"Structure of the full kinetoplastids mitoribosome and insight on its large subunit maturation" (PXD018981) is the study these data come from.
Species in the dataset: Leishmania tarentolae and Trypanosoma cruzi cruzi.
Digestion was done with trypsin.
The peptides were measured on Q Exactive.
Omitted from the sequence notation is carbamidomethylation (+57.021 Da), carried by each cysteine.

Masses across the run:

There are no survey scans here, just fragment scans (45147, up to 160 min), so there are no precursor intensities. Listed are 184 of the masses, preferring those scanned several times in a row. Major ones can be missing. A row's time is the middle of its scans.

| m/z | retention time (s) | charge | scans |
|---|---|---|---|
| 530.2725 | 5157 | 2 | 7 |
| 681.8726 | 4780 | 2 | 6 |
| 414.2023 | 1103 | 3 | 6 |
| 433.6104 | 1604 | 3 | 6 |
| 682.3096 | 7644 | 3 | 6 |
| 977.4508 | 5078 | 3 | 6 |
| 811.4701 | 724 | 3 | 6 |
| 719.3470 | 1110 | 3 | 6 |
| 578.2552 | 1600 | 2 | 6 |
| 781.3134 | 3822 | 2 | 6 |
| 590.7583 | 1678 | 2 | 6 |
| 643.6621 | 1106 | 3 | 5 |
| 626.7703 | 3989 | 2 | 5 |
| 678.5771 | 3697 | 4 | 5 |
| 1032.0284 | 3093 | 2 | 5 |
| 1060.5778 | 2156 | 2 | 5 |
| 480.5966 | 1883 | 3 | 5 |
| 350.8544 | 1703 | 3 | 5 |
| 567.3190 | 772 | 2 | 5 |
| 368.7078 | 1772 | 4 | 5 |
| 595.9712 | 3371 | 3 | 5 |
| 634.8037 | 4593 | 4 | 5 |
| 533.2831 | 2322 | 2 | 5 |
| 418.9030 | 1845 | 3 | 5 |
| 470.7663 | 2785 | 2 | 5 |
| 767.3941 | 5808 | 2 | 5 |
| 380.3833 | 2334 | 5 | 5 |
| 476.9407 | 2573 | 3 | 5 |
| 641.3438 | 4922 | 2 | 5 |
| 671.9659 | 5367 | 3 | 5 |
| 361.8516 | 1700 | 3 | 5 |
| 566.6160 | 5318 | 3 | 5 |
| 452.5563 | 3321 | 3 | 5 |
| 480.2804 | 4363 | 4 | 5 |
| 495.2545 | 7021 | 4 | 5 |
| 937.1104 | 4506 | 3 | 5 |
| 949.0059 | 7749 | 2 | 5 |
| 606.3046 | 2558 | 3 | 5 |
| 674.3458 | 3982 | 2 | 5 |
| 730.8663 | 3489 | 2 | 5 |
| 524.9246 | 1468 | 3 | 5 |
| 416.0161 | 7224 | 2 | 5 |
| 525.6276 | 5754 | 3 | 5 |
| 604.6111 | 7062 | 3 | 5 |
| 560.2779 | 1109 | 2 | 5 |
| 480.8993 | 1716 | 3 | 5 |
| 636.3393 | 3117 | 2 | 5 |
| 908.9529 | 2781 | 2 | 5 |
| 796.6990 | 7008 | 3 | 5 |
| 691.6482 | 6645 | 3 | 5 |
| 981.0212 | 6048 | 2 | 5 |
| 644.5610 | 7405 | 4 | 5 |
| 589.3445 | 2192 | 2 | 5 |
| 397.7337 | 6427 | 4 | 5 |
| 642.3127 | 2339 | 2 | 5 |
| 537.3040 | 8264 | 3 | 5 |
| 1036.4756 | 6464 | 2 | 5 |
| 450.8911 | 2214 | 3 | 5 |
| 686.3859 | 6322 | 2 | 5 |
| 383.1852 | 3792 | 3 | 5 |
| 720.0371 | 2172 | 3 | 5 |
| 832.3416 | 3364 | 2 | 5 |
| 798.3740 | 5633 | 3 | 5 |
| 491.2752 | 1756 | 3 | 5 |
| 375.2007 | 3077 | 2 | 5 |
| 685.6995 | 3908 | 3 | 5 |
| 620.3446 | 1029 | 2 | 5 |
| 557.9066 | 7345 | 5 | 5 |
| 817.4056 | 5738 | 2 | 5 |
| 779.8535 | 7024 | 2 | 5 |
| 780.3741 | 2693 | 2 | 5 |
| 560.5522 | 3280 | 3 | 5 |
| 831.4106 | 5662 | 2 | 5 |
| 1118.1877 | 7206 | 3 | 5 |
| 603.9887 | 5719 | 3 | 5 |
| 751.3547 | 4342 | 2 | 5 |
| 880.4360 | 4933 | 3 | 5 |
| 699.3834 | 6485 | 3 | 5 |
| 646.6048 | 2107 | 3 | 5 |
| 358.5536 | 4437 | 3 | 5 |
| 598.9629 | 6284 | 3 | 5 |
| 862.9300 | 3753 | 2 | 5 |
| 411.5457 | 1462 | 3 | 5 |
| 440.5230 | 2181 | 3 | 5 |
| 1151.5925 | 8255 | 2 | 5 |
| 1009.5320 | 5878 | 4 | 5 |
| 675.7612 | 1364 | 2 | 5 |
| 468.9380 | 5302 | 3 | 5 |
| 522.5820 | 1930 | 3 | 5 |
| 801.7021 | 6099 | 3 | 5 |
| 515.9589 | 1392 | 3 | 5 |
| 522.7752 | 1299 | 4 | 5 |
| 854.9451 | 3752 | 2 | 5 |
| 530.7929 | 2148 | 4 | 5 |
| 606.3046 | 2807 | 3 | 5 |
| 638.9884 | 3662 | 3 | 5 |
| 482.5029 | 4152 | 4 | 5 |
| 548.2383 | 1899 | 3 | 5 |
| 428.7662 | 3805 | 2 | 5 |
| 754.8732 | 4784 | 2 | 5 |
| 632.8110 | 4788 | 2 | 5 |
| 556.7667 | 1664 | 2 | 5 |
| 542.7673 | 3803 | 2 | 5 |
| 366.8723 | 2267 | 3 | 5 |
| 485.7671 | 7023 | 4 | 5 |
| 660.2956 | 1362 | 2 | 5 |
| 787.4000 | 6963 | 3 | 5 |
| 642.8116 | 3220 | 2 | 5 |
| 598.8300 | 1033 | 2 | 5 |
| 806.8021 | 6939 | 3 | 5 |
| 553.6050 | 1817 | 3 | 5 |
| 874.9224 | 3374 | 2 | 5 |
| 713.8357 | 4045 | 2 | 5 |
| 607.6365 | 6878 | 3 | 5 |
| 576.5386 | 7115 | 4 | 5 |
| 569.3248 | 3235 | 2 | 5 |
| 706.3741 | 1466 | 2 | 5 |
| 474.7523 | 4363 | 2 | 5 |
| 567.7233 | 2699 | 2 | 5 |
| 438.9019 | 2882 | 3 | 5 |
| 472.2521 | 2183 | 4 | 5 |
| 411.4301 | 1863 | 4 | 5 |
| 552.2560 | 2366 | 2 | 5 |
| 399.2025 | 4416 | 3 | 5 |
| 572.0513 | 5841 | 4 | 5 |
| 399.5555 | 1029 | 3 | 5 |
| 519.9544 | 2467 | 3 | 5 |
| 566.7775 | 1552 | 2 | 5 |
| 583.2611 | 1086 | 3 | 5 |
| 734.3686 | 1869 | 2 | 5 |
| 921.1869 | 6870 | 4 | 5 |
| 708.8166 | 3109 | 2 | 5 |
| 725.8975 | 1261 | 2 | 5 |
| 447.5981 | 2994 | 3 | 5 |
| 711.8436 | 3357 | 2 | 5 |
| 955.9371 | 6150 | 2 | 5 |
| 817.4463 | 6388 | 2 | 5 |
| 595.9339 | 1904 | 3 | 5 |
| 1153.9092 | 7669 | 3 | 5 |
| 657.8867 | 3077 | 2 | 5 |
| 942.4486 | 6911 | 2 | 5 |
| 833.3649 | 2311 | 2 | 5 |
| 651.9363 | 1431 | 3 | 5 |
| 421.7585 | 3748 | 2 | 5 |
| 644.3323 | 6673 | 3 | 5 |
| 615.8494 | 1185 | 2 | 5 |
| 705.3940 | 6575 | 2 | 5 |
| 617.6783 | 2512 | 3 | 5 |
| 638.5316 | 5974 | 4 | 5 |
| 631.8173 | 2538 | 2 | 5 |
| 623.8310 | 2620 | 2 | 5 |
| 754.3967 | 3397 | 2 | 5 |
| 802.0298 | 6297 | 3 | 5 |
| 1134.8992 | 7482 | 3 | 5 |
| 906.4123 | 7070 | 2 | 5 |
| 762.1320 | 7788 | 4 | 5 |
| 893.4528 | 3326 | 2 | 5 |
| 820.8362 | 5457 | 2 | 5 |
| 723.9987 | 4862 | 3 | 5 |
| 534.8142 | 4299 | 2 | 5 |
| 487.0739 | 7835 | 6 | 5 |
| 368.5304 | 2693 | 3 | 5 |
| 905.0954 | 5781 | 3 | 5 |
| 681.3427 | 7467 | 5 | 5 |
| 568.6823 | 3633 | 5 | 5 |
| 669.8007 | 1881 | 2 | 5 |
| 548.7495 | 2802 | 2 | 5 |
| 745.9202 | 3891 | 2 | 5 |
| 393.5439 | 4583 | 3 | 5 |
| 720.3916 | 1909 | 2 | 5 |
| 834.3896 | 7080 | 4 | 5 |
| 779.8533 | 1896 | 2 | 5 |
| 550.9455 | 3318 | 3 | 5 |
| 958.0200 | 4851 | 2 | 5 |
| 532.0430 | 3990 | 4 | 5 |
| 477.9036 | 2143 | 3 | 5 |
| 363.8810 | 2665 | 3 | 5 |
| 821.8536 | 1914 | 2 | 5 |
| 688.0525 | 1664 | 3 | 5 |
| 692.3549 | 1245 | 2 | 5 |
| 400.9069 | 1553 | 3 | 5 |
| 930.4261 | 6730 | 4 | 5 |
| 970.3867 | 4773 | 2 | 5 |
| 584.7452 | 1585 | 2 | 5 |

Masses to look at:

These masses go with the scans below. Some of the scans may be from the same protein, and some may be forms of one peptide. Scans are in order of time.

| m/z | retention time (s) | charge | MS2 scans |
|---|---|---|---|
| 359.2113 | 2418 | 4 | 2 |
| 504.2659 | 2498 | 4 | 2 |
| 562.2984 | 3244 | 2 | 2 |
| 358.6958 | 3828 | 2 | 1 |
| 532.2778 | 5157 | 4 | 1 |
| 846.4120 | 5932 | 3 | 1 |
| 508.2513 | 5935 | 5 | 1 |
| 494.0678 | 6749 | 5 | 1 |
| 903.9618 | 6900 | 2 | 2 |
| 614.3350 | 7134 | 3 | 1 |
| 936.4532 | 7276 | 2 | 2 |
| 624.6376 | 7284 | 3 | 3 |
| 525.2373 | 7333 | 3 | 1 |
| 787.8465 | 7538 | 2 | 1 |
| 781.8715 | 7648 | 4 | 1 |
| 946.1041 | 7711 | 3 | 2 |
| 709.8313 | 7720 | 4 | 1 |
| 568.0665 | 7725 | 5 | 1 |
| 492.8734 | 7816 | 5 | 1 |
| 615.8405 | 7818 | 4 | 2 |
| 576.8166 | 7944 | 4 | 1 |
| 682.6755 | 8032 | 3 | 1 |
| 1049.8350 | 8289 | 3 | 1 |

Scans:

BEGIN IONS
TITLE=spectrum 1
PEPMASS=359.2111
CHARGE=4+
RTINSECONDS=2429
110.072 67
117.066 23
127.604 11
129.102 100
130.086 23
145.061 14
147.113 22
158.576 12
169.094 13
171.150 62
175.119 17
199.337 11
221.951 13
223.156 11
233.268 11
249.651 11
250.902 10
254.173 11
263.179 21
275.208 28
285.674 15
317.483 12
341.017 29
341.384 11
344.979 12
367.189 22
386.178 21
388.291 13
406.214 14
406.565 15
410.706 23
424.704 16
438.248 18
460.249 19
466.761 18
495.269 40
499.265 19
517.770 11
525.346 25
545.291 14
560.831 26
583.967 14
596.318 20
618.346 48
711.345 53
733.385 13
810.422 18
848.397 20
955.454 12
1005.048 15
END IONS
Call: VVDNRLPDHLKK 99%
Source protein: Small ribosomal subunit protein uS5 C-terminal domain-containing protein (C3747_40g133, A0A2V2V3D5, Trypanosoma cruzi)
Ion assignments: 147.113: y(1) | 275.208: y(2) | 388.291: y(3) | 525.346: y(4) | 263.179: y(4)²⁺ | 560.831: y(9)²⁺ | 618.346: y(10)²⁺ | 129.102: y(1)-H2O | 130.086: y(1)-NH3 | 171.150: a(2) | 386.178: DNR internal | 499.265: DNRL internal | 110.072: imm. H

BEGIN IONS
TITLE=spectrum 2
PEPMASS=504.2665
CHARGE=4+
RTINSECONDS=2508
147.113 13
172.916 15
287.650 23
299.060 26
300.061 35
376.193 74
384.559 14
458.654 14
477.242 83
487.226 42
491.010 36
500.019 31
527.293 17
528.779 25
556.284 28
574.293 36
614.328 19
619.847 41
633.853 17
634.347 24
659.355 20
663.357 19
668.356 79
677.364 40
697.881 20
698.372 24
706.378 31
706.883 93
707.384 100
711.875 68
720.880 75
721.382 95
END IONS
Call: QRLESAQSRPISSPTGSGR 90%
Source protein: Small ribosomal subunit protein uS5 C-terminal domain-containing protein (C3747_40g133, A0A2V2V3D5, Trypanosoma cruzi)
Ion assignments: 376.193: y(4) | 477.242: y(5) | 574.293: y(6) | 287.650: y(6)²⁺ | 527.293: b(4) | 614.328: b(5) | 528.779: b(9)²⁺ | 633.853: b(11)²⁺ | 677.364: b(12)²⁺ | 720.880: b(13)²⁺ | 556.284: y(6)-H2O | 668.356: b(12)-H2O²⁺ | 711.875: b(13)-H2O²⁺ | 721.382: b(13)²⁺ M+1

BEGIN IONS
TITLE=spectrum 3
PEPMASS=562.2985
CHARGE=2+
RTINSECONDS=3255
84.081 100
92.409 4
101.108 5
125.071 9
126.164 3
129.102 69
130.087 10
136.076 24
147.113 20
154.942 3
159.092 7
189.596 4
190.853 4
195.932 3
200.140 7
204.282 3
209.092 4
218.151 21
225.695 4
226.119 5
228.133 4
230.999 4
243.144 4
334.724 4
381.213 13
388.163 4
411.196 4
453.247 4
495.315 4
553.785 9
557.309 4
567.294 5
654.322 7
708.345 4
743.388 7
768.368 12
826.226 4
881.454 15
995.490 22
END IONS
Call: KNLNSWYAK 99%
Source protein: Small ribosomal subunit protein uS5 C-terminal domain-containing protein (C3747_40g133, A0A2V2V3D5, Trypanosoma cruzi)
Ion assignments: 147.113: y(1) | 218.151: y(2) | 381.213: y(3) | 567.294: y(4) | 654.322: y(5) | 768.368: y(6) | 881.454: y(7) | 995.490: y(8) | 243.144: b(2) | 557.309: b(5) | 743.388: b(6) | 129.102: y(1)-H2O | 130.087: y(1)-NH3 | 200.140: y(2)-H2O | 226.119: b(2)-NH3 | 453.247: b(4)-NH3 | 101.108: a(1) | 553.785: prec-NH3²⁺ | 228.133: NL internal | 388.163: NSW internal | 84.081: imm. K-NH3 | 136.076: imm. Y | 159.092: imm. W

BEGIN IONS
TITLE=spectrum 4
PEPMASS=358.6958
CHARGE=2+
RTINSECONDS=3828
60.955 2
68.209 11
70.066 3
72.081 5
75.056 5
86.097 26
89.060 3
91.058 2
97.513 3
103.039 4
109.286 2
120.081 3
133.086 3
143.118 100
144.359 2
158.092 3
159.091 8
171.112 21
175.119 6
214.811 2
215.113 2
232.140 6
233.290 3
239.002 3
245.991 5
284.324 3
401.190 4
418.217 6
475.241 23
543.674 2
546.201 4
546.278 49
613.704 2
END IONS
Call: GIAGWGR 99%
Source protein: Small ribosomal subunit protein uS5 C-terminal domain-containing protein (C3747_40g133, A0A2V2V3D5, Trypanosoma cruzi)
Ion assignments: 175.119: y(1) | 232.140: y(2) | 418.217: y(3) | 475.241: y(4) | 546.278: y(5) | 171.112: b(2) | 158.092: y(1)-NH3 | 215.113: y(2)-NH3 | 401.190: y(3)-NH3 | 143.118: a(2) | 86.097: imm. L/I | 159.091: imm. W

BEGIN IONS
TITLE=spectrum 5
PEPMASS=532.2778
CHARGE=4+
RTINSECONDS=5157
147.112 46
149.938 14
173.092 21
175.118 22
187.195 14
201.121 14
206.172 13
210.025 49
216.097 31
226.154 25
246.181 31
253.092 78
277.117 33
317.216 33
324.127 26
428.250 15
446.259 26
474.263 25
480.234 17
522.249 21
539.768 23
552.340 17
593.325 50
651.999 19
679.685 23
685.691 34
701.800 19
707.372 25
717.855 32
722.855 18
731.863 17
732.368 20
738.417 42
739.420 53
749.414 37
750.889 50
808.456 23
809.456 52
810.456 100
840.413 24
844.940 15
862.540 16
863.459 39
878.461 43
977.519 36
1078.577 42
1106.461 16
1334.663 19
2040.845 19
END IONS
Call: ATNNPKSPTHTVEGVFEAVK 99%
Source protein: Small ribosomal subunit protein uS5 C-terminal domain-containing protein (C3747_40g133, A0A2V2V3D5, Trypanosoma cruzi)
Ion assignments: 147.112: y(1) | 246.181: y(2) | 317.216: y(3) | 446.259: y(4) | 593.325: y(5) | 749.414: y(7) | 878.461: y(8) | 977.519: y(9) | 1078.577: y(10) | 707.372: y(13)²⁺ | 750.889: y(14)²⁺ | 863.459: y(16)²⁺ | 651.999: y(18)³⁺ | 685.691: y(19)³⁺ | 173.092: b(2) | 717.855: b(14)²⁺ | 428.250: y(4)-H2O

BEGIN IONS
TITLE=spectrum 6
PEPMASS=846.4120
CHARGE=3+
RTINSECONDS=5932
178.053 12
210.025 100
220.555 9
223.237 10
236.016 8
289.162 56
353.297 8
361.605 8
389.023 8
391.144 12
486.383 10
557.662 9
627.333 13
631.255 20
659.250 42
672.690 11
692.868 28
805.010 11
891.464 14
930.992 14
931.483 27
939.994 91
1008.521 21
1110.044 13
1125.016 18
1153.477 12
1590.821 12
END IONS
Call: GMMAMHPPGKDGLLMPDRVVDNR 90%
Source protein: Small ribosomal subunit protein uS5 C-terminal domain-containing protein (C3747_40g133, A0A2V2V3D5, Trypanosoma cruzi)
Ion assignments: 289.162: y(2) | 692.868: y(12)²⁺ | 891.464: y(16)²⁺ | 939.994: y(17)²⁺ | 1008.521: y(18)²⁺ | 391.144: b(4) | 659.250: b(6) | 1153.477: b(11) | 1125.016: b(21)²⁺ | 930.992: y(17)-H2O²⁺ | 931.483: y(17)-NH3²⁺

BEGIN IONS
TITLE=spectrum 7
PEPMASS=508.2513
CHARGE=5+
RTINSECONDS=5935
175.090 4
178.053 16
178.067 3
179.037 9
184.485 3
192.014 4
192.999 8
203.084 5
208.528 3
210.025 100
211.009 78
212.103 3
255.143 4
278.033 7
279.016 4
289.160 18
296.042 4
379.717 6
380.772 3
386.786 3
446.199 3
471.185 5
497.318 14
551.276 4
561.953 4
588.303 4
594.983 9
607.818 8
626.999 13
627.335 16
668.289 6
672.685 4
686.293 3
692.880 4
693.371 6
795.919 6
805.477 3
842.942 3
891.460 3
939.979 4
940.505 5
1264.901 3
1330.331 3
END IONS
Call: GMMAMHPPGKDGLLMPDRVVDNR 90%
Source protein: Small ribosomal subunit protein uS5 C-terminal domain-containing protein (C3747_40g133, A0A2V2V3D5, Trypanosoma cruzi)
Ion assignments: 289.160: y(2) | 379.717: y(6)²⁺ | 551.276: y(9)²⁺ | 607.818: y(10)²⁺ | 842.942: y(15)²⁺ | 891.460: y(16)²⁺ | 626.999: y(17)³⁺ | 672.685: y(18)³⁺ | 627.335: y(17)³⁺ M+1

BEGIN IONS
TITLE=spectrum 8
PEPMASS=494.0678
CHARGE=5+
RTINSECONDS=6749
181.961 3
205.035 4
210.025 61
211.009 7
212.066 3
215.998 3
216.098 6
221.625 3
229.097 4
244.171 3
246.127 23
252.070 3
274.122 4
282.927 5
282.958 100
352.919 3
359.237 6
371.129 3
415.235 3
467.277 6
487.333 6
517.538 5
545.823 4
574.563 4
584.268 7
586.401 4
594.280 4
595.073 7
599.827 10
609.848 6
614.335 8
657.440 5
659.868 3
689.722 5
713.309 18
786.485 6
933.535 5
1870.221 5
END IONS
Compared with scan 5, the neutral mass is about 340.22 Da heavier. Shifted by that mass: that scan's y(1) to 487.333 (y(4) here), y(2) to 586.401 (y(5) here), y(3) to 657.440 (y(6) here), y(4) to 786.485 (y(7) here), y(5) to 933.535 (y(8) here).
Call: ATNNPKSPTHTVEGVFEAVKALR 90%
Source protein: Small ribosomal subunit protein uS5 C-terminal domain-containing protein (C3747_40g133, A0A2V2V3D5, Trypanosoma cruzi)
Ion assignments: 359.237: y(3) | 487.333: y(4) | 244.171: y(4)²⁺ | 586.401: y(5) | 657.440: y(6) | 786.485: y(7) | 933.535: y(8) | 467.277: y(8)²⁺ | 609.848: y(11)²⁺ | 614.335: y(17)³⁺

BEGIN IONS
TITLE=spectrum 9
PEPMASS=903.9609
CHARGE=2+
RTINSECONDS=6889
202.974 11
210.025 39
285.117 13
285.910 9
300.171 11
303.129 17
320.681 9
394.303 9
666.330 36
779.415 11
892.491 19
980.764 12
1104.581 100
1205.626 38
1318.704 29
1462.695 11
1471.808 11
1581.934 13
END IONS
Call: SNTWLTPDLIPQEHR 99%
Source protein: Small ribosomal subunit protein uS5 C-terminal domain-containing protein (C3747_40g133, A0A2V2V3D5, Trypanosoma cruzi)
Ion assignments: 666.330: y(5) | 779.415: y(6) | 892.491: y(7) | 1104.581: y(9) | 1205.626: y(10) | 1318.704: y(11) | 303.129: b(3) | 285.117: b(3)-H2O | 300.171: WL internal

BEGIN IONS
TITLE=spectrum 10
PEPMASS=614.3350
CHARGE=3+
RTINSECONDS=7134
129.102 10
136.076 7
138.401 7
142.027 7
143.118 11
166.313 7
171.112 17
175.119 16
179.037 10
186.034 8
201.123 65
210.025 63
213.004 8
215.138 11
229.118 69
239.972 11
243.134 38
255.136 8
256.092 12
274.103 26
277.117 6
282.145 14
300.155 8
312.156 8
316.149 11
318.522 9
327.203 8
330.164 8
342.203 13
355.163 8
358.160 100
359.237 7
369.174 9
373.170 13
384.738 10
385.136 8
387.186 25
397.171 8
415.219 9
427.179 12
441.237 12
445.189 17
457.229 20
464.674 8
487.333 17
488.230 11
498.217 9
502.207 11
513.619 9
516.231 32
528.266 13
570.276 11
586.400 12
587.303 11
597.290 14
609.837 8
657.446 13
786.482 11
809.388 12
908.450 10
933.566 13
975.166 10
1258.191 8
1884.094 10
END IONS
Relative to scan 8, the neutral mass is about 625.32 Da lighter. Recurring here: scan 8's y(3), y(4), y(5), y(6), y(7) and y(11)²⁺.
Call: SPTHTVEGVFEAVKALR 90%
Source protein: Small ribosomal subunit protein uS5 C-terminal domain-containing protein (C3747_40g133, A0A2V2V3D5, Trypanosoma cruzi)
Ion assignments: 175.119: y(1) | 359.237: y(3) | 487.333: y(4) | 586.400: y(5) | 657.446: y(6) | 786.482: y(7) | 933.566: y(8) | 609.837: y(11)²⁺ | 312.156: b(6)²⁺ | 809.388: b(8) | 908.450: b(9) | 528.266: b(10)²⁺ | 384.738: y(7)-H2O²⁺

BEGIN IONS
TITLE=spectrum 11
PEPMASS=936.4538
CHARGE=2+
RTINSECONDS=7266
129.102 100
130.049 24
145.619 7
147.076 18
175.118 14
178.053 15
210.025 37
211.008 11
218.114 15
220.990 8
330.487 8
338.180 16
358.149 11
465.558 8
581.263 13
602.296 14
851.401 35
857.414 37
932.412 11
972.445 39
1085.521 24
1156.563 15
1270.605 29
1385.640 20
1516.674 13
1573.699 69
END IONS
Call: GLKGMDNAIDLYNEYR 99%
Source protein: Small ribosomal subunit protein uS5 C-terminal domain-containing protein (C3747_40g133, A0A2V2V3D5, Trypanosoma cruzi)
Ion assignments: 175.118: y(1) | 338.180: y(2) | 581.263: y(4) | 857.414: y(6) | 972.445: y(7) | 1085.521: y(8) | 1156.563: y(9) | 1270.605: y(10) | 1385.640: y(11) | 1516.674: y(12) | 1573.699: y(13) | 851.401: y(14)²⁺ | 602.296: b(6)

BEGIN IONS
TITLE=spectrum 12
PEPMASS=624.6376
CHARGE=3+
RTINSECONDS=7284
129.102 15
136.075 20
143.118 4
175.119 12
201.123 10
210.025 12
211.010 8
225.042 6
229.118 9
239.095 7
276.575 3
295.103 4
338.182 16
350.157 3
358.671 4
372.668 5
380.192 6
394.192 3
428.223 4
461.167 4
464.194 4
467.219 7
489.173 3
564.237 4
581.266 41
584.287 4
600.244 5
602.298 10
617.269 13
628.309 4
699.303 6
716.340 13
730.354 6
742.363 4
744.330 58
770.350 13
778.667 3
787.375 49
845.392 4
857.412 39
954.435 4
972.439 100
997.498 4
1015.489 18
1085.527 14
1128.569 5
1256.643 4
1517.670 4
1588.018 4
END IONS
Same neutral mass as scan 11, in a different charge state and at about the same time. Recurring here: that scan's b(6), y(1), y(2), y(4), y(6), y(7) and y(8).
Call: GLKGMDNAIDLYNEYR 99%
Source protein: Small ribosomal subunit protein uS5 C-terminal domain-containing protein (C3747_40g133, A0A2V2V3D5, Trypanosoma cruzi)
Ion assignments: 175.119: y(1) | 338.182: y(2) | 581.266: y(4) | 744.330: y(5) | 372.668: y(5)²⁺ | 857.412: y(6) | 972.439: y(7) | 1085.527: y(8) | 602.298: b(6) | 716.340: b(7) | 358.671: b(7)²⁺ | 787.375: b(8) | 394.192: b(8)²⁺ | 1015.489: b(10) | 1128.569: b(11) | 564.237: y(4)-NH3 | 954.435: y(7)-H2O | 584.287: b(6)-H2O | 350.157: b(7)-NH3²⁺ | 770.350: b(8)-NH3 | 143.118: a(2) | 201.123: ID-CO internal | 229.118: ID internal | 136.075: imm. Y

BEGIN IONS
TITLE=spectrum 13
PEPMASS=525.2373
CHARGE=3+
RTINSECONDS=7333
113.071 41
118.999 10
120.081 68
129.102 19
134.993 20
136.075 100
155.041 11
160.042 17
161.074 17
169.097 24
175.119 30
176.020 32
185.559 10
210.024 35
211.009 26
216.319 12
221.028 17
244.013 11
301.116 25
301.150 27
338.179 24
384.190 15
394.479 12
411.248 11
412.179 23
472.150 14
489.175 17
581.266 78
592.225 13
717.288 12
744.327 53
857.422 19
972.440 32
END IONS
Relative to scan 12, the neutral mass is about 298.20 Da lighter. Shared peaks include that scan's y(1), y(2), y(4), y(5), y(6) and y(7). Moved by the same mass: that scan's b(8) to 489.175 (b(5) here), b(10) to 717.288 (b(7) here).
Call: GMDNAIDLYNEYR 99%
Source protein: Small ribosomal subunit protein uS5 C-terminal domain-containing protein (C3747_40g133, A0A2V2V3D5, Trypanosoma cruzi)
Ion assignments: 175.119: y(1) | 338.179: y(2) | 581.266: y(4) | 744.327: y(5) | 857.422: y(6) | 972.440: y(7) | 489.175: b(5) | 717.288: b(7) | 472.150: b(5)-NH3 | 161.074: a(2) | 301.116: DNA internal | 136.075: imm. Y

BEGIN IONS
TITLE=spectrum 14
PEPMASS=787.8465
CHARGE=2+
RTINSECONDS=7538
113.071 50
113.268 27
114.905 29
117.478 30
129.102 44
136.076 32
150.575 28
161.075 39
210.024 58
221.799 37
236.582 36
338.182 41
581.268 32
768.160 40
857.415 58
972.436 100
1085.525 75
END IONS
Compared with scan 13, the neutral mass is about 0.99 Da heavier. The peaks in common include that scan's y(2), y(4), y(6) and y(7).
Call: (+42.01)-M(+15.99)DNAIDLYNEYR 80%; GMDNAIDLYNEYR as its M+1 isotope 5%
Different peptides fit this precursor.
Source protein: Small ribosomal subunit protein uS5 C-terminal domain-containing protein (C3747_40g133, A0A2V2V3D5, Trypanosoma cruzi), if the peptide is right
Ion assignments (top candidate): 338.182: y(2) | 581.268: y(4) | 857.415: y(6) | 972.436: y(7) | 1085.525: y(8) | 136.076: imm. Y

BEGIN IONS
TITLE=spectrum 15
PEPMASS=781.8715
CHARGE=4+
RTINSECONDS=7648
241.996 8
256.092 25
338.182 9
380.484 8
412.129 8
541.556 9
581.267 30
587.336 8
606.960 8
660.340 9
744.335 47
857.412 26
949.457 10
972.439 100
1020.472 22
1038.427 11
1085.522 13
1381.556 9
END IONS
Relative to scan 11, the neutral mass is about 1252.56 Da heavier. Recurring here: that scan's y(2), y(4), y(6), y(7) and y(8).
Call: DSAEAVAHAADSKGLKGMDNAIDLYNEYR 60%; something unlisted 40%
Source protein: Small ribosomal subunit protein uS5 C-terminal domain-containing protein (C3747_40g133, A0A2V2V3D5, Trypanosoma cruzi), if the peptide is right
Ion assignments: 338.182: y(2) | 581.267: y(4) | 744.335: y(5) | 857.412: y(6) | 972.439: y(7) | 1085.522: y(8) | 1020.472: b(21)²⁺ | 256.092: b(3)-H2O

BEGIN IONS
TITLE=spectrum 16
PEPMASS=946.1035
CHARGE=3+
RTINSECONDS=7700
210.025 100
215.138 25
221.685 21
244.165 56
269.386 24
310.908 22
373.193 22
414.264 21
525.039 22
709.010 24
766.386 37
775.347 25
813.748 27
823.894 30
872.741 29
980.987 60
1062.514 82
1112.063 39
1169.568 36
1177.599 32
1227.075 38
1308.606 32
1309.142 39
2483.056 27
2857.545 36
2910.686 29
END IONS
Call: GYYDDVYWKDFFAGSREHLNEPK 90%
Source protein: Small ribosomal subunit protein uS5 C-terminal domain-containing protein (C3747_40g133, A0A2V2V3D5, Trypanosoma cruzi)
Ion assignments: 244.165: y(2) | 766.386: y(13)²⁺ | 823.894: y(14)²⁺ | 980.987: y(16)²⁺ | 1062.514: y(17)²⁺ | 1112.063: y(18)²⁺ | 1169.568: y(19)²⁺ | 1227.075: y(20)²⁺ | 1308.606: y(21)²⁺ | 872.741: y(21)³⁺

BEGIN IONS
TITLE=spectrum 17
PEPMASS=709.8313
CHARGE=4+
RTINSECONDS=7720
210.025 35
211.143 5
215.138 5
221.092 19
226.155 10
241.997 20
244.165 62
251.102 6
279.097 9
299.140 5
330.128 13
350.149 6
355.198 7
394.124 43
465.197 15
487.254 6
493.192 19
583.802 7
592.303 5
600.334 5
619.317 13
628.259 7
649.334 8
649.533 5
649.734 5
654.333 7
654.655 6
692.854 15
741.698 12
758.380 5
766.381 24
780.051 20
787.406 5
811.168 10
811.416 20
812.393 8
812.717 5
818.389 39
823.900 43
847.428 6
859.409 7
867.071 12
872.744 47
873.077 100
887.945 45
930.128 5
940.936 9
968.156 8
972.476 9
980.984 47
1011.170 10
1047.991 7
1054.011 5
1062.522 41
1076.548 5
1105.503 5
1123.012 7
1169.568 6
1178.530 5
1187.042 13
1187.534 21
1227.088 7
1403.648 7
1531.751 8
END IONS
The same neutral mass as scan 16, at another charge and at about the same time. Recurring here: scan 16's y(2), y(13)²⁺, y(14)²⁺, y(16)²⁺, y(17)²⁺, y(19)²⁺, y(20)²⁺ and y(21)³⁺.
Call: GYYDDVYWKDFFAGSREHLNEPK 99%
Source protein: Small ribosomal subunit protein uS5 C-terminal domain-containing protein (C3747_40g133, A0A2V2V3D5, Trypanosoma cruzi)
Ion assignments: 244.165: y(2) | 487.254: y(4) | 600.334: y(5) | 583.802: y(10)²⁺ | 619.317: y(11)²⁺ | 692.854: y(12)²⁺ | 1531.751: y(13) | 766.381: y(13)²⁺ | 823.900: y(14)²⁺ | 887.945: y(15)²⁺ | 592.303: y(15)³⁺ | 980.984: y(16)²⁺ | 654.333: y(16)³⁺ | 1062.522: y(17)²⁺ | 741.698: y(18)³⁺ | 1169.568: y(19)²⁺ | 780.051: y(19)³⁺ | 1227.088: y(20)²⁺ | 818.389: y(20)³⁺ | 872.744: y(21)³⁺ | 221.092: b(2) | 226.155: y(2)-H2O | 355.198: y(3)-H2O | 972.476: y(16)-NH3²⁺ | 1054.011: y(17)-NH3²⁺ | 251.102: YD-CO internal | 279.097: YD internal | 330.128: DDV internal | 350.149: YW internal | 394.124: YDD internal | 493.192: YDDV internal | 873.077: y(21)³⁺ M+1

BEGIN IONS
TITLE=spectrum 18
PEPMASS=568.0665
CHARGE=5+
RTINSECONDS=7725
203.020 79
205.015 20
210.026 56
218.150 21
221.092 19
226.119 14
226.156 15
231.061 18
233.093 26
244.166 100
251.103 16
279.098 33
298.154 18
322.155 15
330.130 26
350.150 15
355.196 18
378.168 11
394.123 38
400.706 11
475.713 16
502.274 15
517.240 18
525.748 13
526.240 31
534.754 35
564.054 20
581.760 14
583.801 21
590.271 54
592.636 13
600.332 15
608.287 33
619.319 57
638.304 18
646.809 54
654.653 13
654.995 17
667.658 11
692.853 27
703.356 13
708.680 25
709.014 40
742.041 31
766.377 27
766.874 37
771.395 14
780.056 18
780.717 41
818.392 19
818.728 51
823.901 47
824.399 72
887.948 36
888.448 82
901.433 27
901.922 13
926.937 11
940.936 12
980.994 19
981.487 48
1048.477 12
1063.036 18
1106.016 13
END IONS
The same neutral mass as scan 17, at another charge and at about the same time. Shared peaks include that scan's y(10)²⁺, y(11)²⁺, y(12)²⁺, y(14)²⁺, y(15)²⁺, y(16)²⁺, y(19)³⁺ and y(20)³⁺.
Call: GYYDDVYWKDFFAGSREHLNEPK 99%
Source protein: Small ribosomal subunit protein uS5 C-terminal domain-containing protein (C3747_40g133, A0A2V2V3D5, Trypanosoma cruzi)
Ion assignments: 244.166: y(2) | 600.332: y(5) | 583.801: y(10)²⁺ | 619.319: y(11)²⁺ | 692.853: y(12)²⁺ | 823.901: y(14)²⁺ | 887.948: y(15)²⁺ | 980.994: y(16)²⁺ | 708.680: y(17)³⁺ | 780.056: y(19)³⁺ | 818.392: y(20)³⁺ | 221.092: b(2) | 226.156: y(2)-H2O | 355.196: y(3)-H2O | 330.130: DDV internal | 378.168: DVY internal | 394.123: YDD internal | 709.014: y(17)³⁺ M+1 | 818.728: y(20)³⁺ M+1 | 824.399: y(14)²⁺ M+1

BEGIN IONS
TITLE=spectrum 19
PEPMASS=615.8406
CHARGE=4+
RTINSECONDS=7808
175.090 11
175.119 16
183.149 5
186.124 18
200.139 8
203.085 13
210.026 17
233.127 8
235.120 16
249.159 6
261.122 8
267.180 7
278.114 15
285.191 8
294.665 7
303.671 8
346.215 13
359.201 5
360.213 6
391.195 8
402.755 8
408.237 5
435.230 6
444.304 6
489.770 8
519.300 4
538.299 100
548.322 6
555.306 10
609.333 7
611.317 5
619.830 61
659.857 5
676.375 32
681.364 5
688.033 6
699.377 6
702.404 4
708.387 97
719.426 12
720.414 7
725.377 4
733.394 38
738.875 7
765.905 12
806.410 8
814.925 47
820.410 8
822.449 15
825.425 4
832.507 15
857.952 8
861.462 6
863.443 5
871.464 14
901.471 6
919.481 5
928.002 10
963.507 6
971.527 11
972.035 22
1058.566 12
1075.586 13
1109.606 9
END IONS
Call: GKVPHSLIYNIYPYLEEIRR 99%
Source protein: Small ribosomal subunit protein uS5 C-terminal domain-containing protein (C3747_40g133, A0A2V2V3D5, Trypanosoma cruzi)
Ion assignments: 175.119: y(1) | 444.304: y(3) | 408.237: y(6)²⁺ | 489.770: y(7)²⁺ | 1075.586: y(8) | 538.299: y(8)²⁺ | 359.201: y(8)³⁺ | 619.830: y(9)²⁺ | 676.375: y(10)²⁺ | 733.394: y(11)²⁺ | 814.925: y(12)²⁺ | 871.464: y(13)²⁺ | 928.002: y(14)²⁺ | 971.527: y(15)²⁺ | 186.124: b(2) | 285.191: b(3) | 519.300: b(5) | 303.671: b(6)²⁺ | 719.426: b(7) | 360.213: b(7)²⁺ | 832.507: b(8) | 1109.606: b(10) | 555.306: b(10)²⁺ | 1058.566: y(8)-NH3 | 611.317: y(9)-NH3²⁺ | 806.410: y(12)-NH3²⁺ | 919.481: y(14)-NH3²⁺ | 267.180: b(3)-H2O | 294.665: b(6)-H2O²⁺ | 702.404: b(7)-NH3 | 233.127: YP-CO internal | 235.120: PH internal | 261.122: YP internal | 278.114: YN internal | 391.195: IYN internal | 548.322: PHSLI internal | 972.035: y(15)²⁺ M+1

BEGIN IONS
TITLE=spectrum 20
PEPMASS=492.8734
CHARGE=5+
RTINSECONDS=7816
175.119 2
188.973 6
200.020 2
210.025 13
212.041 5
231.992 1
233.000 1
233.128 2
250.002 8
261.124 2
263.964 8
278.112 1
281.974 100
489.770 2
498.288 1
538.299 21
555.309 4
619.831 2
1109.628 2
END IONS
Same neutral mass as scan 19, in a different charge state and at about the same time. Recurring here: scan 19's b(10)²⁺, y(1), y(7)²⁺, y(8)²⁺ and y(9)²⁺.
Call: GKVPHSLIYNIYPYLEEIRR 90%
Source protein: Small ribosomal subunit protein uS5 C-terminal domain-containing protein (C3747_40g133, A0A2V2V3D5, Trypanosoma cruzi)
Ion assignments: 175.119: y(1) | 489.770: y(7)²⁺ | 538.299: y(8)²⁺ | 619.831: y(9)²⁺ | 498.288: b(9)²⁺ | 555.309: b(10)²⁺

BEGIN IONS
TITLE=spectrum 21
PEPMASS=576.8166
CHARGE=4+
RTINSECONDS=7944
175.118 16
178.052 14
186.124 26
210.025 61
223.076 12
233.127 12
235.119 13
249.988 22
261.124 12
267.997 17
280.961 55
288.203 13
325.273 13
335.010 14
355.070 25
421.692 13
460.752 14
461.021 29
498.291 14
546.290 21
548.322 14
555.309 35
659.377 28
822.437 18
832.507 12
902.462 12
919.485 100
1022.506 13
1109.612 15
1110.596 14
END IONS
Compared with scan 20, the neutral mass is about 156.09 Da lighter. The peaks in common include that scan's b(9)²⁺, b(10)²⁺ and y(1).
Call: GKVPHSLIYNIYPYLEEIR 99%
Source protein: Small ribosomal subunit protein uS5 C-terminal domain-containing protein (C3747_40g133, A0A2V2V3D5, Trypanosoma cruzi)
Ion assignments: 175.118: y(1) | 288.203: y(2) | 546.290: y(4) | 659.377: y(5) | 822.437: y(6) | 919.485: y(7) | 186.124: b(2) | 832.507: b(8) | 498.291: b(9)²⁺ | 1109.612: b(10) | 555.309: b(10)²⁺ | 902.462: y(7)-NH3 | 233.127: YP-CO internal | 235.119: PH internal | 261.124: YP internal | 548.322: PHSLI internal

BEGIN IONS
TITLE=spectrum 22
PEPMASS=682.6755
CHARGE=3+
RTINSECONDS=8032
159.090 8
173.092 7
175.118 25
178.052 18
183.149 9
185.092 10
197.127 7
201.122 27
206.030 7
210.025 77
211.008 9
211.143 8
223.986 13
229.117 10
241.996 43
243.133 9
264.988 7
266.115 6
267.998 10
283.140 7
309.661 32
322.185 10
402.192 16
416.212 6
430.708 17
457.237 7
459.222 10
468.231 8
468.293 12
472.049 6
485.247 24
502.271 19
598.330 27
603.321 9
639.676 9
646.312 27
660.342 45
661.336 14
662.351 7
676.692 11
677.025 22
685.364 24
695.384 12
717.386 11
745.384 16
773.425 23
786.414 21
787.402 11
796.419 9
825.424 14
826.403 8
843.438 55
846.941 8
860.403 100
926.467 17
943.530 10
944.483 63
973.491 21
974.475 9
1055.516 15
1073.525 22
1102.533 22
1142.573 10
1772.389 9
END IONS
Call: MRNPFVDLETGTSLYFR 99%
Source protein: Small ribosomal subunit protein uS5 C-terminal domain-containing protein (C3747_40g133, A0A2V2V3D5, Trypanosoma cruzi)
Ion assignments: 175.118: y(1) | 322.185: y(2) | 485.247: y(3) | 243.133: y(3)²⁺ | 598.330: y(4) | 685.364: y(5) | 786.414: y(6) | 843.438: y(7) | 944.483: y(8) | 1073.525: y(9) | 402.192: b(3) | 646.312: b(5) | 745.384: b(6) | 860.403: b(7) | 430.708: b(7)²⁺ | 973.491: b(8) | 1102.533: b(9) | 468.231: y(3)-NH3 | 825.424: y(7)-H2O | 826.403: y(7)-NH3 | 926.467: y(8)-H2O | 1055.516: y(9)-H2O | 717.386: a(6) | 201.122: SL internal | 229.117: DL internal | 459.222: PFVD internal

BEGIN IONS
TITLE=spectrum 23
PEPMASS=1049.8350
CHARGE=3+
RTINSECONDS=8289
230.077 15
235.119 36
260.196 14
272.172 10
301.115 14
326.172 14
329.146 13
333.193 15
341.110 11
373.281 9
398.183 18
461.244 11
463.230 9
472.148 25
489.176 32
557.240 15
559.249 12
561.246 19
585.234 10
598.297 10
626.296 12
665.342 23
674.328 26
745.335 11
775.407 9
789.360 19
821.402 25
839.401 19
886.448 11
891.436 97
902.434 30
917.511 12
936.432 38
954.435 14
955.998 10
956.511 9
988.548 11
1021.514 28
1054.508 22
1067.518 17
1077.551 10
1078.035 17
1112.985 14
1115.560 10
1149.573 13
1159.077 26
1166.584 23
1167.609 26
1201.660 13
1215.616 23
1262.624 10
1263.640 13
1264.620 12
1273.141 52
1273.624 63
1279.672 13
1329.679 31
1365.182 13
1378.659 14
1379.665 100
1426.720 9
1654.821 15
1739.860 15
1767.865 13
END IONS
Call: GMDNAIDLYNEYRIVPDLYPEGFQWK as its M+1 isotope 90%
Source protein: Small ribosomal subunit protein uS5 C-terminal domain-containing protein (C3747_40g133, A0A2V2V3D5, Trypanosoma cruzi)
Ion assignments: 333.193: y(2) | 461.244: y(3) | 665.342: y(5) | 891.436: y(7) | 1054.508: y(8) | 1379.665: y(11) | 955.998: y(15)²⁺ | 1077.551: y(17)²⁺ | 1159.077: y(18)²⁺ | 1215.616: y(19)²⁺ | 1273.141: y(20)²⁺ | 1329.679: y(21)²⁺ | 1365.182: y(22)²⁺ | 489.176: b(5) | 1767.865: b(15) | 1149.573: y(9)-H2O | 1264.620: y(10)-H2O | 472.148: b(5)-NH3 | 585.234: b(6)-NH3 | 1739.860: a(15) | 230.077: DN internal | 301.115: DNA internal | 326.172: PDL internal | 745.335: PEGFQW internal

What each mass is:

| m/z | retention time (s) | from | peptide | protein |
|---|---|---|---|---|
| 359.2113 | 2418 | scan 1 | VVDNRLPDHLKK | Small ribosomal subunit protein uS5 C-terminal domain-containing protein (A0A2V2V3D5) |
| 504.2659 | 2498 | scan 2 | QRLESAQSRPISSPTGSGR | Small ribosomal subunit protein uS5 C-terminal domain-containing protein (A0A2V2V3D5) |
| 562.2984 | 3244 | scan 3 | KNLNSWYAK | Small ribosomal subunit protein uS5 C-terminal domain-containing protein (A0A2V2V3D5) |
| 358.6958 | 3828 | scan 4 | GIAGWGR | Small ribosomal subunit protein uS5 C-terminal domain-containing protein (A0A2V2V3D5) |
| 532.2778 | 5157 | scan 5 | ATNNPKSPTHTVEGVFEAVK | Small ribosomal subunit protein uS5 C-terminal domain-containing protein (A0A2V2V3D5) |
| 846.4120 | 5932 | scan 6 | GMMAMHPPGKDGLLMPDRVVDNR | Small ribosomal subunit protein uS5 C-terminal domain-containing protein (A0A2V2V3D5) |
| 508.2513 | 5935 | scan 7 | GMMAMHPPGKDGLLMPDRVVDNR | Small ribosomal subunit protein uS5 C-terminal domain-containing protein (A0A2V2V3D5) |
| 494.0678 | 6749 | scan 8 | ATNNPKSPTHTVEGVFEAVKALR | Small ribosomal subunit protein uS5 C-terminal domain-containing protein (A0A2V2V3D5) |
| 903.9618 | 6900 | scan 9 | SNTWLTPDLIPQEHR | Small ribosomal subunit protein uS5 C-terminal domain-containing protein (A0A2V2V3D5) |
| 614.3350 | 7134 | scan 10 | SPTHTVEGVFEAVKALR | Small ribosomal subunit protein uS5 C-terminal domain-containing protein (A0A2V2V3D5) |
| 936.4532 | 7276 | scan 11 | GLKGMDNAIDLYNEYR | Small ribosomal subunit protein uS5 C-terminal domain-containing protein (A0A2V2V3D5) |
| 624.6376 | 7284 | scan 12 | GLKGMDNAIDLYNEYR | Small ribosomal subunit protein uS5 C-terminal domain-containing protein (A0A2V2V3D5) |
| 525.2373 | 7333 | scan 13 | GMDNAIDLYNEYR | Small ribosomal subunit protein uS5 C-terminal domain-containing protein (A0A2V2V3D5) |
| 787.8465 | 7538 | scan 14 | (+42.01)-M(+15.99)DNAIDLYNEYR (uncertain) | Small ribosomal subunit protein uS5 C-terminal domain-containing protein (A0A2V2V3D5), if the peptide is right |
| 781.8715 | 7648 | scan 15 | DSAEAVAHAADSKGLKGMDNAIDLYNEYR (uncertain) | Small ribosomal subunit protein uS5 C-terminal domain-containing protein (A0A2V2V3D5), if the peptide is right |
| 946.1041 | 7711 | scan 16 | GYYDDVYWKDFFAGSREHLNEPK | Small ribosomal subunit protein uS5 C-terminal domain-containing protein (A0A2V2V3D5) |
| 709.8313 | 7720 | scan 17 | GYYDDVYWKDFFAGSREHLNEPK | Small ribosomal subunit protein uS5 C-terminal domain-containing protein (A0A2V2V3D5) |
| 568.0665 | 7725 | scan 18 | GYYDDVYWKDFFAGSREHLNEPK | Small ribosomal subunit protein uS5 C-terminal domain-containing protein (A0A2V2V3D5) |
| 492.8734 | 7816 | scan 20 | GKVPHSLIYNIYPYLEEIRR | Small ribosomal subunit protein uS5 C-terminal domain-containing protein (A0A2V2V3D5) |
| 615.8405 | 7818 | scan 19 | GKVPHSLIYNIYPYLEEIRR | Small ribosomal subunit protein uS5 C-terminal domain-containing protein (A0A2V2V3D5) |
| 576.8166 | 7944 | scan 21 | GKVPHSLIYNIYPYLEEIR | Small ribosomal subunit protein uS5 C-terminal domain-containing protein (A0A2V2V3D5) |
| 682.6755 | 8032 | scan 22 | MRNPFVDLETGTSLYFR | Small ribosomal subunit protein uS5 C-terminal domain-containing protein (A0A2V2V3D5) |
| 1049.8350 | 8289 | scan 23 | GMDNAIDLYNEYRIVPDLYPEGFQWK as its M+1 isotope | Small ribosomal subunit protein uS5 C-terminal domain-containing protein (A0A2V2V3D5) |

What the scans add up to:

- Scans 1, 2, 3, 4, 5, 6, 7, 8, 9, 10, 11, 12, 13, 16, 17, 18, 19, 20, 21, 22 and 23: 16 peptides of Small ribosomal subunit protein uS5 C-terminal domain-containing protein (C3747_40g133, A0A2V2V3D5, Trypanosoma cruzi). These scans cover residues 10-18, 46-62, 79-107, 119-133, 174-180, 258-280, 290-309, 312-364 and 374-392 of its 434 residues. Scans 14 and 15 may belong here too.